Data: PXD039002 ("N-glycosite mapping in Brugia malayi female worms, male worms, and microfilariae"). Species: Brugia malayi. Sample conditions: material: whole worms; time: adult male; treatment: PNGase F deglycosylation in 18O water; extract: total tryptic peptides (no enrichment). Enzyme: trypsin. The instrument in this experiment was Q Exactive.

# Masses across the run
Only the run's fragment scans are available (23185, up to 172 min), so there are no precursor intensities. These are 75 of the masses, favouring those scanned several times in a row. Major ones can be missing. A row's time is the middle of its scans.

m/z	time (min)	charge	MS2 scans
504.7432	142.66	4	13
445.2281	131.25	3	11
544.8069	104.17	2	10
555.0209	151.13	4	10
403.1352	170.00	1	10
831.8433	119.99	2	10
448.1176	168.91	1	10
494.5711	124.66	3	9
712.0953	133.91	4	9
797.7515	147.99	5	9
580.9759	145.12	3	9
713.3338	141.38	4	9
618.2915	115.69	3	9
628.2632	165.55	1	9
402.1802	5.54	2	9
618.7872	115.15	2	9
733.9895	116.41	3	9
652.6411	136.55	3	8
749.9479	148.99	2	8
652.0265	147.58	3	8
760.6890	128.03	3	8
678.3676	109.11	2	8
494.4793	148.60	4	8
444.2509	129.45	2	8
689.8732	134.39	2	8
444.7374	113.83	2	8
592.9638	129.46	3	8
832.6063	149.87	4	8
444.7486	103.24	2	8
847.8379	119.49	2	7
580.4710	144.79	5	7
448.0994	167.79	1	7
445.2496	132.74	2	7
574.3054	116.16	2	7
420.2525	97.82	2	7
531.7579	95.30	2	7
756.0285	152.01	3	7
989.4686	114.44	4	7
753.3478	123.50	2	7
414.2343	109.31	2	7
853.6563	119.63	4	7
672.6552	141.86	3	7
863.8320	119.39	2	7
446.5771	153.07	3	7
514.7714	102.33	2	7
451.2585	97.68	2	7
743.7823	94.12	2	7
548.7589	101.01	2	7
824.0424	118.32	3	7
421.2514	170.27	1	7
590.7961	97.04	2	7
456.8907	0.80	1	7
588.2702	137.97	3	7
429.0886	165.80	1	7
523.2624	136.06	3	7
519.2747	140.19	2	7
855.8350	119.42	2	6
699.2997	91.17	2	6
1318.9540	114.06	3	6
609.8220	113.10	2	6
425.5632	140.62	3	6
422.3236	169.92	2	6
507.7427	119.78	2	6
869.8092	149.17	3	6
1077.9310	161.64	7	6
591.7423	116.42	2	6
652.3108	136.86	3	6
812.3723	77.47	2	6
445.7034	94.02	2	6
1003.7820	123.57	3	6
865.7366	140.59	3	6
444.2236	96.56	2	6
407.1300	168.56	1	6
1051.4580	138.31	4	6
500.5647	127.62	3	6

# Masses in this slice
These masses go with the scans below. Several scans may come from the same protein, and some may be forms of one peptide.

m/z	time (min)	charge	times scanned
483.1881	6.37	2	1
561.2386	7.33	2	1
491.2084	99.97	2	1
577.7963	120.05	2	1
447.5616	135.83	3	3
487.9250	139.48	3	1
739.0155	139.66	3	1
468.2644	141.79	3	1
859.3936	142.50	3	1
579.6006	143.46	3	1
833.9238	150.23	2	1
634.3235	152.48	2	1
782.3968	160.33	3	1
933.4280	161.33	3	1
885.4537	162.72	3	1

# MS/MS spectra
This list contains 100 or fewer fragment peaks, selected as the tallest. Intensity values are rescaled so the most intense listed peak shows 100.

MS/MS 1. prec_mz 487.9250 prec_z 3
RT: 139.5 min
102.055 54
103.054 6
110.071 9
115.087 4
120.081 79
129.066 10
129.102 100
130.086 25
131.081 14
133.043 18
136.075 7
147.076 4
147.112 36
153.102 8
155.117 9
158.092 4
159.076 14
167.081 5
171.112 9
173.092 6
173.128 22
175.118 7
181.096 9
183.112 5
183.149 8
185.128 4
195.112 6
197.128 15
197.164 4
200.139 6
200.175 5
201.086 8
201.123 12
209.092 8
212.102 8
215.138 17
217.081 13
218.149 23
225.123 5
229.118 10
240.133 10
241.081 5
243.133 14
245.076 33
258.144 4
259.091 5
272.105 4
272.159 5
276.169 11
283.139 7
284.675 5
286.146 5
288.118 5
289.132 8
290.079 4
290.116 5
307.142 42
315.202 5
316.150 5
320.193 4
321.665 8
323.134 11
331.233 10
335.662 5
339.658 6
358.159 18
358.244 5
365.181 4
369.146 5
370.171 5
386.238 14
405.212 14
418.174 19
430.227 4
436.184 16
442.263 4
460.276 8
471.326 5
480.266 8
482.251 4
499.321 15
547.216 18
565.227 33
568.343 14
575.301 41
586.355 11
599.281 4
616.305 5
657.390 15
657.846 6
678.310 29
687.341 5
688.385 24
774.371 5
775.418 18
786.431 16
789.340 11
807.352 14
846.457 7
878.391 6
Peptide matches: {"FKEPNASIDELAK": "99%"}
Protein: Glycogen [starch] synthase (Bm7873, A0A4E9ETN5)
Fragment annotation: 147.112 y1; 218.149 y2; 331.233 y3; 460.276 y4; 575.301 y5; 688.385 y6; 775.418 y7; 846.457 y8; 657.846 y12++; 276.169 b2; 405.212 b3; 616.305 b5; 687.341 b6; 774.371 b7; 129.102 y1-H2O; 130.086 y1-NH3; 200.139 y2-H2O; 201.123 y2-NH3; 442.263 y4-H2O; 599.281 b5-NH3; 335.662 b6-NH3++; 482.251 prec-NH3+++; 272.159 int. ASI; 283.139 int. PNA; 316.150 int. SID; 358.159 int. IDE; 370.171 int. PNAS; 102.055 immonium E; 120.081 immonium F
Another precursor seems to contribute: KVSALSAELEEC(cam)K [z=3] - 307.142 y2; 315.202 b3; 386.238 b4; 436.184 y3; 499.321 b5; 565.227 y4; 586.355 b6; 657.390 b7; 678.310 y5; 786.431 b8; 807.352 y6; 878.391 y7

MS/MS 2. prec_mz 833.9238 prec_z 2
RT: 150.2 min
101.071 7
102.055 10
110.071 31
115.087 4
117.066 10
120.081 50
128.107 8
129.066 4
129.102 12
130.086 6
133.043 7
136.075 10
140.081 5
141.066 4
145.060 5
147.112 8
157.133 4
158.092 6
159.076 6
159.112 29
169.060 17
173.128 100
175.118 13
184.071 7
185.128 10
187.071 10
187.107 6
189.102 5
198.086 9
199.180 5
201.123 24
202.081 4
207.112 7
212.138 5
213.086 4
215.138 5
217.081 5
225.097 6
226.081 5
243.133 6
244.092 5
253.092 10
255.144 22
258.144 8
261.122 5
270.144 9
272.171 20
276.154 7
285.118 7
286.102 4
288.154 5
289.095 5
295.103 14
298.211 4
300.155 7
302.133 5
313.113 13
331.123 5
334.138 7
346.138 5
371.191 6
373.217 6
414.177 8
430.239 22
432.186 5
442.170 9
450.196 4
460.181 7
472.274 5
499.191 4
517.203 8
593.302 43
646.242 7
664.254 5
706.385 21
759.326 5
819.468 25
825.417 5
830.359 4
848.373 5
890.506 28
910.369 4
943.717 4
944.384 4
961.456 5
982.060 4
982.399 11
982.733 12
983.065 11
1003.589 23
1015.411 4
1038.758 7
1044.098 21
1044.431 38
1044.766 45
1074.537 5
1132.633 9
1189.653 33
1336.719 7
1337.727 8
Peptide matches: {"EGGSFGELALIYGTPR": "99%"}
Protein: cAMP-dependent protein kinase regulatory subunit (Bma-kin-2, A0A0H5SCR0)
Fragment annotation: 175.118 y1; 272.171 y2; 373.217 y3; 430.239 y4; 593.302 y5; 706.385 y6; 819.468 y7; 890.506 y8; 1003.589 y9; 1132.633 y10; 1189.653 y11; 1336.719 y12; 187.071 b2; 244.092 b3; 331.123 b4; 664.254 b7; 848.373 b9; 961.456 b10; 1074.537 b11; 158.092 y1-NH3; 255.144 y2-NH3; 169.060 b2-H2O; 226.081 b3-H2O; 313.113 b4-H2O; 460.181 b5-H2O; 517.203 b6-H2O; 646.242 b7-H2O; 759.326 b8-H2O; 830.359 b9-H2O; 102.055 a1; 159.076 a2; 117.066 int. GS-CO; 145.060 int. GS; 157.133 int. LA-CO; 184.071 int. GGS-H2O; 185.128 int. LA; 202.081 int. GGS; 215.138 int. EL-CO; 243.133 int. EL; 298.211 int. LAL; 300.155 int. GEL; 334.138 int. FGE; 371.191 int. GELA; 120.081 immonium F; 136.075 immonium Y; 1337.727 y12 isotope

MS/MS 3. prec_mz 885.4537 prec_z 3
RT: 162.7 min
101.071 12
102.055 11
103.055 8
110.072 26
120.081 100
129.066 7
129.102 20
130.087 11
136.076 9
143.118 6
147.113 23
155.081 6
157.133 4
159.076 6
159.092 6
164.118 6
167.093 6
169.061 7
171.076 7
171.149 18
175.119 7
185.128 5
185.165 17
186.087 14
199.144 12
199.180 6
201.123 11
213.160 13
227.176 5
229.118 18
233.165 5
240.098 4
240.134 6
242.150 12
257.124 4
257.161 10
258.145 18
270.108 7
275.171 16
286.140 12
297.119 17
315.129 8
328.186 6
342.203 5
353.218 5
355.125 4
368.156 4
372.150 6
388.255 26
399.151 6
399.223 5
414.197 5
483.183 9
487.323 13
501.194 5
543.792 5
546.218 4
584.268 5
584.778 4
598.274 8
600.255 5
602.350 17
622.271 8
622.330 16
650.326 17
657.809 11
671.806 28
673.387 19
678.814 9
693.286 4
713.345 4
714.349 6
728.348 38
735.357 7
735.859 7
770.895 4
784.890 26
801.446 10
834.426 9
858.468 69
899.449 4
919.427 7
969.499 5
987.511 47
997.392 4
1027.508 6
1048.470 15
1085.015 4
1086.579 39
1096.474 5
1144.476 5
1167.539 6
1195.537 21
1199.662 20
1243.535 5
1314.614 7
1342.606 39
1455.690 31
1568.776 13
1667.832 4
Peptide matches: {"VVEQGHPGDEFFIIVEGQADVLQK": "99%"}
Protein: cAMP-dependent protein kinase regulatory subunit (Bma-kin-2, A0A0H5SCR0)
Fragment annotation: 147.113 y1; 275.171 y2; 388.255 y3; 487.323 y4; 602.350 y5; 673.387 y6; 801.446 y7; 858.468 y8; 987.511 y9; 1086.579 y10; 543.792 y10++; 1199.662 y11; 199.144 b2; 328.186 b3; 650.326 b6; 919.427 b9; 1048.470 b10; 1195.537 b11; 598.274 b11++; 1342.606 b12; 671.806 b12++; 1455.690 b13; 728.348 b13++; 1568.776 b14; 784.890 b14++; 1667.832 b15; 834.426 b15++; 129.102 y1-H2O; 130.087 y1-NH3; 257.161 y2-H2O; 258.145 y2-NH3; 969.499 y9-H2O; 171.149 a2; 622.330 a6; 1167.539 a11; 1314.614 a12; 155.081 int. PG; 185.165 int. IV-CO; 186.087 int. QG; 199.180 int. II-CO; 201.123 int. VE-CO; 213.160 int. IV; 227.176 int. II; 229.118 int. VE; 242.150 int. LQ; 257.124 int. GQA; 270.108 int. PGD; 286.140 int. VEG; 297.119 int. EQG-H2O; 315.129 int. EQG; 342.203 int. IVE; 372.150 int. GQAD; 399.151 int. PGDE; 399.223 int. IVEG; 414.197 int. VEQG; 546.218 int. PGDEF; 693.286 int. PGDEFF; 101.071 immonium Q; 102.055 immonium E; 110.072 immonium H; 120.081 immonium F

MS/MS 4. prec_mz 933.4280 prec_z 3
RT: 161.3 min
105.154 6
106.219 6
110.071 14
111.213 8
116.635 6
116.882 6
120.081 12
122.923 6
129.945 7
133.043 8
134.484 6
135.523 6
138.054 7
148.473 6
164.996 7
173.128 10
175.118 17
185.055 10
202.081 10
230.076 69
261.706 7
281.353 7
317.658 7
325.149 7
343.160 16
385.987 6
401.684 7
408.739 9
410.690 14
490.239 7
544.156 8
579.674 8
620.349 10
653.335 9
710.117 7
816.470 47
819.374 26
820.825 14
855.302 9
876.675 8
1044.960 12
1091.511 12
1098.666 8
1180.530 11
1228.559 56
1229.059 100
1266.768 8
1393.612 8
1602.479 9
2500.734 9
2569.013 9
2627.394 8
Peptide matches: {"DNLPPIC(cam)THNMLDDAC(cam)DPVLNAFR": "90%"}
Protein: Glycogen [starch] synthase (Bm7873, A0A4E9ETN5)
Fragment annotation: 175.118 y1; 620.349 y5; 816.470 y7; 408.739 y7++; 1228.559 y21++; 819.374 y21+++; 230.076 b2; 343.160 b3; 490.239 y4-NH3; 325.149 b3-H2O; 202.081 a2; 110.071 immonium H; 120.081 immonium F; 133.043 immonium C(cam); 1229.059 y21++ isotope

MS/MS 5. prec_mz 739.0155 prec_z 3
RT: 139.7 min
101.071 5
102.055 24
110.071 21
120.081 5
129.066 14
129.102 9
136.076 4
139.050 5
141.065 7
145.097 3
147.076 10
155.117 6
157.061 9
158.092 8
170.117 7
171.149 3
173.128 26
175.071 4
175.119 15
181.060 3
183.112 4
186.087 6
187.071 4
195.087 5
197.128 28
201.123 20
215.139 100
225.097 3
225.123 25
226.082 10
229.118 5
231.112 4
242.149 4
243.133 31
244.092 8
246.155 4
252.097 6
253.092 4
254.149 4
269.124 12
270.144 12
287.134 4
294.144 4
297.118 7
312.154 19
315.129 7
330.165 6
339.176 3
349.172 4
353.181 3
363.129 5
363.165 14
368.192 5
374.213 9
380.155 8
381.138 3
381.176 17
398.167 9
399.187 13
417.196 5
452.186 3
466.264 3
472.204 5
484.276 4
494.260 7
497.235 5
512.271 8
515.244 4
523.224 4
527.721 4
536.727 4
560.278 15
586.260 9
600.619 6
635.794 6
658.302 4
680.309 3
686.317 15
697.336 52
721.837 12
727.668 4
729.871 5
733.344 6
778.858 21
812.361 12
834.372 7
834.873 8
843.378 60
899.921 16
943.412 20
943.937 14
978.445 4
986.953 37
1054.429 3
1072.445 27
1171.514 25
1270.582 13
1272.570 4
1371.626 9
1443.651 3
Peptide matches: {"ELSSIENATVVEMDHGEQAR": "99%"}
Protein: Glycogen [starch] synthase (Bm7873, A0A4E9ETN5)
Fragment annotation: 175.119 y1; 246.155 y2; 374.213 y3; 560.278 y5; 697.336 y6; 349.172 y6++; 812.361 y7; 472.204 y8++; 1072.445 y9; 536.727 y9++; 1171.514 y10; 586.260 y10++; 1270.582 y11; 635.794 y11++; 1371.626 y12; 686.317 y12++; 721.837 y13++; 778.858 y14++; 843.378 y15++; 899.921 y16++; 986.953 y18++; 658.302 y18+++; 243.133 b2; 330.165 b3; 417.196 b4; 158.092 y1-NH3; 680.309 y6-NH3; 1054.429 y9-H2O; 527.721 y9-H2O++; 834.372 y15-H2O++; 834.873 y15-NH3++; 978.445 y18-NH3++; 225.123 b2-H2O; 312.154 b3-H2O; 399.187 b4-H2O; 512.271 b5-H2O; 102.055 a1; 215.139 a2; 733.344 prec-NH3+++; 147.076 int. SS-CO; 157.061 int. SS-H2O; 173.128 int. LS-CO; 175.071 int. SS; 183.112 int. LS-H2O; 186.087 int. NA; 187.071 int. GE; 195.087 int. HG; 201.123 int. LS; 225.097 int. DH-CO; 226.082 int. EN-H2O; 229.118 int. VE; 244.092 int. EN; 253.092 int. DH; 269.124 int. NAT-H2O; 287.134 int. NAT; 297.118 int. ENA-H2O; 315.129 int. ENA; 452.186 int. HGEQ; 101.071 immonium Q; 110.071 immonium H

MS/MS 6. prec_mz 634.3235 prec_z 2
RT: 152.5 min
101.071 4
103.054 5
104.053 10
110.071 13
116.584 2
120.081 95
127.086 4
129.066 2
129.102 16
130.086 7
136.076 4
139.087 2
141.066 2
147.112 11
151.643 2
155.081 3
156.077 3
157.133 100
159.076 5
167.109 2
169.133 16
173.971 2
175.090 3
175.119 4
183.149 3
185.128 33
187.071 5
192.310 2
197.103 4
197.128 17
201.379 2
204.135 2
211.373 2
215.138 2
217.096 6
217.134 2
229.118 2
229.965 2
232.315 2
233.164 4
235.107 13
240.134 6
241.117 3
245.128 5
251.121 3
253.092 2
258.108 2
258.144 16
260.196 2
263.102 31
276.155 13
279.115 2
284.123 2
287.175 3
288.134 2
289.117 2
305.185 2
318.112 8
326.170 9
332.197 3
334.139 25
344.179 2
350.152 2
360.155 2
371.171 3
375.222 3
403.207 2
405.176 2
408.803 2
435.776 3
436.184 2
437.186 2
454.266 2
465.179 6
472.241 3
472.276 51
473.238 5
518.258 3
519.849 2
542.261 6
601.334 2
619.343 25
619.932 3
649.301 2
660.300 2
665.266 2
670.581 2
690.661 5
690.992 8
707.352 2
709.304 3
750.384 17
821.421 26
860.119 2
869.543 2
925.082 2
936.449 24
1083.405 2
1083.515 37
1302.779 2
Peptide matches: {"AIFDAMFPVEK": "99%"}
Protein: cAMP-dependent protein kinase regulatory subunit (Bma-kin-2, A0A0H5SCR0)
Fragment annotation: 147.112 y1; 276.155 y2; 375.222 y3; 472.276 y4; 619.343 y5; 750.384 y6; 821.421 y7; 936.449 y8; 1083.515 y9; 542.261 y9++; 185.128 b2; 332.197 b3; 518.258 b5; 649.301 b6; 129.102 y1-H2O; 130.086 y1-NH3; 258.144 y2-H2O; 454.266 y4-H2O; 601.334 y5-H2O; 157.133 a2; 159.076 int. DA-CO; 169.133 int. PV-CO; 187.071 int. DA; 197.128 int. PV; 217.134 int. FP-CO; 229.118 int. VE; 235.107 int. FD-CO; 245.128 int. FP; 251.121 int. MF-CO; 263.102 int. FD; 279.115 int. MF; 318.112 int. DAM; 326.170 int. PVE; 334.139 int. FDA; 350.152 int. AMF; 465.179 int. FDAM; 473.238 int. FPVE; 104.053 immonium M; 120.081 immonium F

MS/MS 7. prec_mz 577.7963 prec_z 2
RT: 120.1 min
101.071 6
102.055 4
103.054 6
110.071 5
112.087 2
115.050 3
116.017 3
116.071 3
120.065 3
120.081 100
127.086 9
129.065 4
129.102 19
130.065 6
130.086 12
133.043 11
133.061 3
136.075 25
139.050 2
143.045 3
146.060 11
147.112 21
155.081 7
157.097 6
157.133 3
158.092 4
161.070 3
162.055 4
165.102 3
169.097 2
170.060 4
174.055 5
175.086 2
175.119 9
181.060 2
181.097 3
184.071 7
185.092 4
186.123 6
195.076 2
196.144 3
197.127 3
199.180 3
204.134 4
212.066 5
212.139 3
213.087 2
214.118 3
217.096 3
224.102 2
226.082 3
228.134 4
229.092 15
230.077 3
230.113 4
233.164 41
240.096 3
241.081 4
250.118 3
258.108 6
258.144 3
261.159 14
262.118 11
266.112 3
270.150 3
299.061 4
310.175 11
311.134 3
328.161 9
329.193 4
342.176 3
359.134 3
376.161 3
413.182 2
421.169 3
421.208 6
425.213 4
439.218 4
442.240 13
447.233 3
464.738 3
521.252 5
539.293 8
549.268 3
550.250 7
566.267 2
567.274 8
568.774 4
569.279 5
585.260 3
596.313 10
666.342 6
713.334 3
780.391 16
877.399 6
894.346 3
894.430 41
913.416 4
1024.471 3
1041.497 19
Peptide matches: {"IFNNVQEYK": "99%"}
Protein: S-methyl-5'-thioadenosine phosphorylase (Bm1716, A0A0K0J2R9)
Fragment annotation: 147.112 y1; 310.175 y2; 439.218 y3; 567.274 y4; 666.342 y5; 780.391 y6; 894.430 y7; 1041.497 y8; 521.252 y8++; 261.159 b2; 129.102 y1-H2O; 130.086 y1-NH3; 421.208 y3-H2O; 549.268 y4-H2O; 550.250 y4-NH3; 877.399 y7-NH3; 1024.471 y8-NH3; 233.164 a2; 569.279 prec-NH3++; 186.123 int. NV-CO; 214.118 int. NV; 228.134 int. VQ; 229.092 int. NN; 230.113 int. QE-CO; 240.096 int. QE-H2O; 258.108 int. QE; 262.118 int. FN; 328.161 int. NNV; 342.176 int. NVQ; 376.161 int. FNN; 421.169 int. QEY; 101.071 immonium Q; 102.055 immonium E; 120.081 immonium F; 136.075 immonium Y

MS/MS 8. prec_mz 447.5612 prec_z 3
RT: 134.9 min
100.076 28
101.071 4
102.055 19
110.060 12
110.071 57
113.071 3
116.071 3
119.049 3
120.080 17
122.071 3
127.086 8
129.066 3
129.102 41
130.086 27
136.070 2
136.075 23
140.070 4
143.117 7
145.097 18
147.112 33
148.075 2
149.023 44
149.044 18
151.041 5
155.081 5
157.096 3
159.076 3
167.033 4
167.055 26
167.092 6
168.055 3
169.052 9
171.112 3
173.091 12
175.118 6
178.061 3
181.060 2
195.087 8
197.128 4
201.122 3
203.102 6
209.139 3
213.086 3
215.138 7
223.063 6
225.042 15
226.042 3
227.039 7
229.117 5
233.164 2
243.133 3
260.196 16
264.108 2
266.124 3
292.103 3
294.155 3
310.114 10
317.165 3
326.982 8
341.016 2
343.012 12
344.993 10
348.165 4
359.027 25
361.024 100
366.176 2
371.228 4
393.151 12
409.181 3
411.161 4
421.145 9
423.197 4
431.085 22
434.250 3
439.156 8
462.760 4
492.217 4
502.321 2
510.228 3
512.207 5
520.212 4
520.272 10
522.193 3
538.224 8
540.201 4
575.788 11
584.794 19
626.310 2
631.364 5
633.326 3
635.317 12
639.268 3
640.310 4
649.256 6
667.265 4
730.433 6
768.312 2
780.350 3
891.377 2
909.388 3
Peptide matches: {"ATEDGHVEIELK": "99%"}
Protein: Acyl-coenzyme A thioesterase 13 (Bm9797, A0A0J9XU69)
Fragment annotation: 147.112 y1; 260.196 y2; 502.321 y4; 631.364 y5; 730.433 y6; 434.250 y7++; 462.760 y8++; 520.272 y9++; 584.794 y10++; 635.317 y11++; 173.091 b2; 129.102 y1-H2O; 130.086 y1-NH3; 371.228 y3-H2O; 575.788 y10-H2O++; 626.310 y11-H2O++; 155.081 b2-H2O; 145.097 a2; 294.155 int. GHV; 310.114 int. DGH; 348.165 int. HVE-H2O; 366.176 int. HVE; 409.181 int. DGHV; 423.197 int. GHVE; 439.156 int. EDGH; 102.055 immonium E; 110.071 immonium H

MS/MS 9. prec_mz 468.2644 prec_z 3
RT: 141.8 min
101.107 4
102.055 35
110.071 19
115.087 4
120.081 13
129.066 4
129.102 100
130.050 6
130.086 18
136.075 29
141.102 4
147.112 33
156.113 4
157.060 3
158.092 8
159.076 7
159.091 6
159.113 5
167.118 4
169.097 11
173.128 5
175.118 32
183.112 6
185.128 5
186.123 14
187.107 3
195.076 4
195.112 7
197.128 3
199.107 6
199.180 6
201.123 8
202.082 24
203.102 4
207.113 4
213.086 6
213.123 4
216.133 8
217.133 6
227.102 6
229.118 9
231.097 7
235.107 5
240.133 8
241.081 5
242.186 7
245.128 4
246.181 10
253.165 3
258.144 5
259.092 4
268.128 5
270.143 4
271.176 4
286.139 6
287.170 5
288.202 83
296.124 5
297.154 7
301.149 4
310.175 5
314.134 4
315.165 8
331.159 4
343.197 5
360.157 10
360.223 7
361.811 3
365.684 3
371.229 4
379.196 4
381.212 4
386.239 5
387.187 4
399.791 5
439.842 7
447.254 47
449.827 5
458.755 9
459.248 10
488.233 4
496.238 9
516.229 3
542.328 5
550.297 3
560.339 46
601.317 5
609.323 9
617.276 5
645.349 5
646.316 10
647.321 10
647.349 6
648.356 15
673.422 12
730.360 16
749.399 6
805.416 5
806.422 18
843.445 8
Peptide matches: {"IKETEELLSNVK": "99%"}
Protein: Uncharacterized protein (Bm6755, A0A4E9FV33)
Fragment annotation: 147.112 y1; 246.181 y2; 360.223 y3; 447.254 y4; 560.339 y5; 673.422 y6; 645.349 y11++; 242.186 b2; 371.229 b3; 601.317 b5; 730.360 b6; 365.684 b6++; 843.445 b7; 129.102 y1-H2O; 130.086 y1-NH3; 343.197 y3-NH3; 542.328 y5-H2O; 297.154 int. LSN-H2O; 301.149 int. SNV; 315.165 int. LSN; 488.233 int. KETE; 101.107 immonium K; 102.055 immonium E
Another precursor seems to contribute: KGTPFDIR [z=2] - 175.118 y1; 186.123 b2; 287.170 b3; 288.202 y2; 550.297 y4; 646.316 b6; 647.349 y5; 805.416 y7

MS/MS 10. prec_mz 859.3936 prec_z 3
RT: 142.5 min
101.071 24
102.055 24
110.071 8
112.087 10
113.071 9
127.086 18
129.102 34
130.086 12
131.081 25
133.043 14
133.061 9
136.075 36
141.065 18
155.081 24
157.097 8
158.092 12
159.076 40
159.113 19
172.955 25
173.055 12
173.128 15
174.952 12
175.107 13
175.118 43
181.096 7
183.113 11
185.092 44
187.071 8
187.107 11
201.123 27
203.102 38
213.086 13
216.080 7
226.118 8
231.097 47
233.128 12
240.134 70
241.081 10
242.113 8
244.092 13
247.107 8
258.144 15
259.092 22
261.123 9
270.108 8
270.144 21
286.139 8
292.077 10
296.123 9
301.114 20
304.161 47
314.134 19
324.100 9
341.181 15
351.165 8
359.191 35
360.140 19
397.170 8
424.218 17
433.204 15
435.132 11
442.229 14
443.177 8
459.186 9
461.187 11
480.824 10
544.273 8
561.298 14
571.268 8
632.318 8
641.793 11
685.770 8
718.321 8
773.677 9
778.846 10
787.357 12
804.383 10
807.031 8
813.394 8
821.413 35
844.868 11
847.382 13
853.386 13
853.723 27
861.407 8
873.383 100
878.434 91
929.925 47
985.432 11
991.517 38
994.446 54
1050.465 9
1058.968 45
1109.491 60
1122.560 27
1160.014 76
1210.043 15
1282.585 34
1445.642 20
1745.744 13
Peptide matches: {"ASVTTEELGDQYC(cam)MLGPYKEER": "99%"}
Protein: Glycogen [starch] synthase (Bm7873, A0A4E9ETN5)
Fragment annotation: 175.118 y1; 304.161 y2; 433.204 y3; 561.298 y4; 821.413 y6; 878.434 y7; 991.517 y8; 1122.560 y9; 1282.585 y10; 641.793 y10++; 1445.642 y11; 787.357 y12++; 844.868 y13++; 1745.744 y14; 873.383 y14++; 929.925 y15++; 994.446 y16++; 1058.968 y17++; 1109.491 y18++; 1160.014 y19++; 773.677 y19+++; 159.076 b2; 258.144 b3; 359.191 b4; 718.321 b7; 158.092 y1-NH3; 544.273 y4-NH3; 804.383 y6-NH3; 861.407 y7-NH3; 778.846 y12-NH3++; 141.065 b2-H2O; 240.134 b3-H2O; 341.181 b4-H2O; 442.229 b5-H2O; 571.268 b6-H2O; 813.394 b8-H2O; 131.081 a2; 853.386 prec-H2O+++; 853.723 prec-NH3+++; 127.086 int. GP-CO; 155.081 int. GP; 159.113 int. SV-CO; 173.055 int. GD; 173.128 int. VT-CO; 175.107 int. TT-CO; 183.113 int. VT-H2O; 185.092 int. TT-H2O; 187.107 int. SV; 201.123 int. VT; 203.102 int. TT; 213.086 int. TE-H2O; 231.097 int. TE; 233.128 int. PY-CO; 241.081 int. EE-H2O; 244.092 int. DQ; 259.092 int. EE; 261.123 int. PY; 286.139 int. LGD; 292.077 int. C(cam)M; 301.114 int. GDQ; 324.100 int. YC(cam); 360.140 int. TEE; 461.187 int. TTEE; 101.071 immonium Q; 102.055 immonium E; 112.087 immonium R-NH3; 133.043 immonium C(cam); 136.075 immonium Y

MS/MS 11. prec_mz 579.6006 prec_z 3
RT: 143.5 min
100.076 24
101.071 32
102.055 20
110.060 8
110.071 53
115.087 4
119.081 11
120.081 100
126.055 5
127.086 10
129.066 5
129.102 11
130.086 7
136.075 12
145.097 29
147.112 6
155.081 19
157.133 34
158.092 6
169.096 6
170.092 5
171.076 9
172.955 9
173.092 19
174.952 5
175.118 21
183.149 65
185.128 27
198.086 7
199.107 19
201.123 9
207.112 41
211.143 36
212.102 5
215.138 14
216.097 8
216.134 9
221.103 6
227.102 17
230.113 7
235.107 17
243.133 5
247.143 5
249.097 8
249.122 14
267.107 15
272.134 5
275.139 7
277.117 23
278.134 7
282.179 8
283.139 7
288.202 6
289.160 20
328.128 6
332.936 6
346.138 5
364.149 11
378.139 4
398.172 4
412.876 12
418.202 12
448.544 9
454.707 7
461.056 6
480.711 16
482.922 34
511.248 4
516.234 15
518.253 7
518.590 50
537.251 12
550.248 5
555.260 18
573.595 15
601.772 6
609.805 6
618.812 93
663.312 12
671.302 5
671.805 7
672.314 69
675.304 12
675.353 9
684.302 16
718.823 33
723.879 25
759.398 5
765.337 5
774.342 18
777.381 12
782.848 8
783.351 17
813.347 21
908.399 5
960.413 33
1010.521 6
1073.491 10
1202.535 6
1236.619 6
Peptide matches: {"ATQSFEIFEEHENR": "99%"}
Protein: Uncharacterized protein (Bm6755, A0A4E9FV33)
Fragment annotation: 175.118 y1; 289.160 y2; 418.202 y3; 555.260 y4; 278.134 y4++; 684.302 y5; 813.347 y6; 960.413 y7; 480.711 y7++; 1073.491 y8; 537.251 y8++; 1202.535 y9; 601.772 y9++; 675.304 y10++; 718.823 y11++; 782.848 y12++; 173.092 b2; 777.381 b7; 158.092 y1-NH3; 272.134 y2-NH3; 398.172 y6-H2O++; 774.342 y12-NH3++; 155.081 b2-H2O; 283.139 b3-H2O; 145.097 a2; 573.595 prec-H2O+++; 346.138 int. SFE-H2O; 364.149 int. SFE; 101.071 immonium Q; 102.055 immonium E; 110.071 immonium H; 120.081 immonium F

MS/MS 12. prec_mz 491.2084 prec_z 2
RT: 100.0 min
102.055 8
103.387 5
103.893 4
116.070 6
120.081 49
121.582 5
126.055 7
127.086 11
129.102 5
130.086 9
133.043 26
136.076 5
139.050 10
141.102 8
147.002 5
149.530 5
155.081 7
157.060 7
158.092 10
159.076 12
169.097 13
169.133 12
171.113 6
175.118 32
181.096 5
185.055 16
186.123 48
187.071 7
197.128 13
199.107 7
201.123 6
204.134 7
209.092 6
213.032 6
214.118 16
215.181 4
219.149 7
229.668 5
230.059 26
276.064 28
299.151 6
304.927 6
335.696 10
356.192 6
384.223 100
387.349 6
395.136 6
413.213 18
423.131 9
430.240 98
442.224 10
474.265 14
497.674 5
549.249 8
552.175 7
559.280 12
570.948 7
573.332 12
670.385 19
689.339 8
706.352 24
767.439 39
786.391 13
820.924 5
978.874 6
Peptide matches: {"C(cam)DFEPGTR": "98%"}
Protein: cAMP-dependent protein kinase regulatory subunit (Bma-kin-2, A0A0H5SCR0)
Fragment annotation: 175.118 y1; 430.240 y4; 559.280 y5; 706.352 y6; 276.064 b2; 423.131 b3; 552.175 b4; 158.092 y1-NH3; 413.213 y4-NH3; 133.043 a1; 395.136 a3; 102.055 immonium E; 120.081 immonium F
Another precursor seems to contribute: NVPPVTPTR [z=2] - 214.118 b2; 474.265 y4; 573.332 y5; 670.385 y6; 767.439 y7

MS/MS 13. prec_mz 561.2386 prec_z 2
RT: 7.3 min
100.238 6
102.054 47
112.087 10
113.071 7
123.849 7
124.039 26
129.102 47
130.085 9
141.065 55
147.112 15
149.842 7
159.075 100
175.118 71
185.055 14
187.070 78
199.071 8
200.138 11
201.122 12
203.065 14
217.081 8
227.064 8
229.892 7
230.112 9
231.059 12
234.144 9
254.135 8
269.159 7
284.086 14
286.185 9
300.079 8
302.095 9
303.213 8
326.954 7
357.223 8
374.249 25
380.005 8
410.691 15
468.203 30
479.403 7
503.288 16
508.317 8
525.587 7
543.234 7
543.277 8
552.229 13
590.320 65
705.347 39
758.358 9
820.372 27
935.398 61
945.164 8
Peptide matches: {"GEDDDSEAKR": "99%"}
Protein: Bm7540 (Bm1_35060, A0A0H5SLJ5)
Fragment annotation: 175.118 y1; 303.213 y2; 374.249 y3; 503.288 y4; 590.320 y5; 705.347 y6; 820.372 y7; 410.691 y7++; 935.398 y8; 468.203 y8++; 187.070 b2; 302.095 b3; 286.185 y2-NH3; 357.223 y3-NH3; 284.086 b3-H2O; 159.075 a2; 552.229 prec-H2O++; 185.055 int. DS-H2O; 199.071 int. SE-H2O; 200.138 int. AK; 203.065 int. DS; 217.081 int. SE; 231.059 int. DD; 102.054 immonium E; 112.087 immonium R-NH3

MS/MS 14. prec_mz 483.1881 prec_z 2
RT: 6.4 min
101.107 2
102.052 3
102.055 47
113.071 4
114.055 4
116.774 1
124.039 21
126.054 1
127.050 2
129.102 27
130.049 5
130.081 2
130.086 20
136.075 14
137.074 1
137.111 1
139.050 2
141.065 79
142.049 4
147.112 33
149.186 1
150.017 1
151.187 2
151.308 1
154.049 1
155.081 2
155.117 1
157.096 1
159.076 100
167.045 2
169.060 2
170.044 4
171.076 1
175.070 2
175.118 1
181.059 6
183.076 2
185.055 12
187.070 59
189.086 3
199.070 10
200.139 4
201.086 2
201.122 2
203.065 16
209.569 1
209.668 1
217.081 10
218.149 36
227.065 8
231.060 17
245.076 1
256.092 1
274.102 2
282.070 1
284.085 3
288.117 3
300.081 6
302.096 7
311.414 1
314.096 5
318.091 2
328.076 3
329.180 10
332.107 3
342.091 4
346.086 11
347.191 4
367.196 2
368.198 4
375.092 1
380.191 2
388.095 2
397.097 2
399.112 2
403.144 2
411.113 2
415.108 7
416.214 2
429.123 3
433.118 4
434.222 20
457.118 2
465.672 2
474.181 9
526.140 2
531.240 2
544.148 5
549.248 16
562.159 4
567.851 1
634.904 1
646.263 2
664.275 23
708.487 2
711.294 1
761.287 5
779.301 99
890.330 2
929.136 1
Against scan 13, this peptide measures about 156.10 Da lighter. Recurring here: that scan's b2 and b3. Shifted by that mass: that scan's y2 to 147.112 (y1 here), y3 to 218.149 (y2 here), y4 to 347.191 (y3 here), y5 to 434.222 (y4 here), y6 to 549.248 (y5 here).
Peptide matches: {"GEDDDSEAK": "99%"}
Protein: Bm7540 (Bm1_35060, A0A0H5SLJ5)
Fragment annotation: 147.112 y1; 218.149 y2; 347.191 y3; 434.222 y4; 549.248 y5; 664.275 y6; 779.301 y7; 187.070 b2; 302.096 b3; 129.102 y1-H2O; 130.086 y1-NH3; 200.139 y2-H2O; 201.122 y2-NH3; 329.180 y3-H2O; 416.214 y4-H2O; 531.240 y5-H2O; 646.263 y6-H2O; 761.287 y7-H2O; 890.330 y8-H2O; 169.060 b2-H2O; 284.085 b3-H2O; 399.112 b4-H2O; 159.076 a2; 274.102 a3; 474.181 prec-H2O++; 175.070 int. DS-CO; 183.076 int. EA-H2O; 185.055 int. DS-H2O; 189.086 int. SE-CO; 199.070 int. SE-H2O; 201.086 int. EA; 203.065 int. DS; 217.081 int. SE; 227.065 int. ED-H2O; 231.060 int. DD; 245.076 int. ED; 288.117 int. SEA; 300.081 int. DDS-H2O; 314.096 int. DSE-H2O; 318.091 int. DDS; 332.107 int. DSE; 346.086 int. DDD; 403.144 int. DSEA; 433.118 int. DDDS; 101.107 immonium K; 102.055 immonium E

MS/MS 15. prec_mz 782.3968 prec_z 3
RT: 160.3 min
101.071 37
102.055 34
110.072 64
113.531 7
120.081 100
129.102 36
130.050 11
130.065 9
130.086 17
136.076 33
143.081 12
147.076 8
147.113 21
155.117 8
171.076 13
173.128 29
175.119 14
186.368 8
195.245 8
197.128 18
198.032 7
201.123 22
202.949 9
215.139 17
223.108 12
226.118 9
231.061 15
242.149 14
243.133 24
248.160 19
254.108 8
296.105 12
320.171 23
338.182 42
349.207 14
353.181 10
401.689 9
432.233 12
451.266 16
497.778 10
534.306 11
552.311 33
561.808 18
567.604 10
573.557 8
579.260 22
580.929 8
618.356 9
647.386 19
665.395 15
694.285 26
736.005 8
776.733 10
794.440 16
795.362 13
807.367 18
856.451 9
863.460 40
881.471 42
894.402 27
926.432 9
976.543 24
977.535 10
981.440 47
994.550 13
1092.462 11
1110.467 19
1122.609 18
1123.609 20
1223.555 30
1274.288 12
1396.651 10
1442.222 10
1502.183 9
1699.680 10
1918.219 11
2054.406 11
Peptide matches: {"SLHLTLESLQLESSIDDDTTK": "99%"}
Protein: BMA-LAM-3 (bma-lam-3, A0A0I9N666)
Fragment annotation: 147.113 y1; 248.160 y2; 349.207 y3; 579.260 y5; 694.285 y6; 807.367 y7; 894.402 y8; 981.440 y9; 1110.467 y10; 1223.555 y11; 201.123 b2; 338.182 b3; 451.266 b4; 552.311 b5; 665.395 b6; 794.440 b7; 881.471 b8; 994.550 b9; 497.778 b9++; 1122.609 b10; 561.808 b10++; 618.356 b11++; 129.102 y1-H2O; 130.086 y1-NH3; 1092.462 y10-H2O; 320.171 b3-H2O; 534.306 b5-H2O; 647.386 b6-H2O; 863.460 b8-H2O; 432.233 b8-H2O++; 976.543 b9-H2O; 173.128 a2; 197.128 int. LT-H2O; 215.139 int. LT; 231.061 int. DD; 242.149 int. LQ; 243.133 int. LE; 101.071 immonium Q; 102.055 immonium E; 110.072 immonium H; 1123.609 b10 isotope

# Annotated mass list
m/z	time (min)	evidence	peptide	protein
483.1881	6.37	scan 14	GEDDDSEAK	Bm7540 (A0A0H5SLJ5)
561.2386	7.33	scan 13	GEDDDSEAKR	Bm7540 (A0A0H5SLJ5)
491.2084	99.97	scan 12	C(cam)DFEPGTR	Bma-kin-2
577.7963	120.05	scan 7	IFNNVQEYK	S-methyl-5'-thioadenosine phosphorylase (A0A0K0J2R9)
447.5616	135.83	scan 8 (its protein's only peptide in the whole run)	ATEDGHVEIELK	Acyl-coenzyme A thioesterase 13 (A0A0J9XU69) (rests on one peptide)
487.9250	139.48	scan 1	FKEPNASIDELAK	Glycogen [starch] synthase (A0A4E9ETN5)
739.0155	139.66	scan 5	ELSSIENATVVEMDHGEQAR	Glycogen [starch] synthase (A0A4E9ETN5)
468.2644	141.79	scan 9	IKETEELLSNVK	Uncharacterized protein (A0A4E9FV33)
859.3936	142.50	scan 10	ASVTTEELGDQYC(cam)MLGPYKEER	Glycogen [starch] synthase (A0A4E9ETN5)
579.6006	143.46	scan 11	ATQSFEIFEEHENR	Uncharacterized protein (A0A4E9FV33)
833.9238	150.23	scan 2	EGGSFGELALIYGTPR	Bma-kin-2
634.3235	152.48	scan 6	AIFDAMFPVEK	Bma-kin-2
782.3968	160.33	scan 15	SLHLTLESLQLESSIDDDTTK	bma-lam-3
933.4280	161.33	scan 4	DNLPPIC(cam)THNMLDDAC(cam)DPVLNAFR	Glycogen [starch] synthase (A0A4E9ETN5)
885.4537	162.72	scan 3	VVEQGHPGDEFFIIVEGQADVLQK	Bma-kin-2

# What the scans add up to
- Scans 1, 4, 5 and 10: 4 peptides of Glycogen [starch] synthase (Bm7873, A0A4E9ETN5). These scans cover residues 23-42, 70-91, 477-500 and 596-608 of its 711 residues.
- Scans 2, 3, 6 and 12: 4 peptides of cAMP-dependent protein kinase regulatory subunit (Bma-kin-2, A0A0H5SCR0). These scans cover residues 153-163, 201-216 and 280-311 of its 387 residues.
- Scans 9 and 11: 2 peptides of Uncharacterized protein (Bm6755, A0A4E9FV33). These scans cover residues 144-155 and 176-189 of its 265 residues.
- Scans 13 and 14: 2 peptides of Bm7540 (Bm1_35060, A0A0H5SLJ5). These scans cover residues 25-34 of its 278 residues.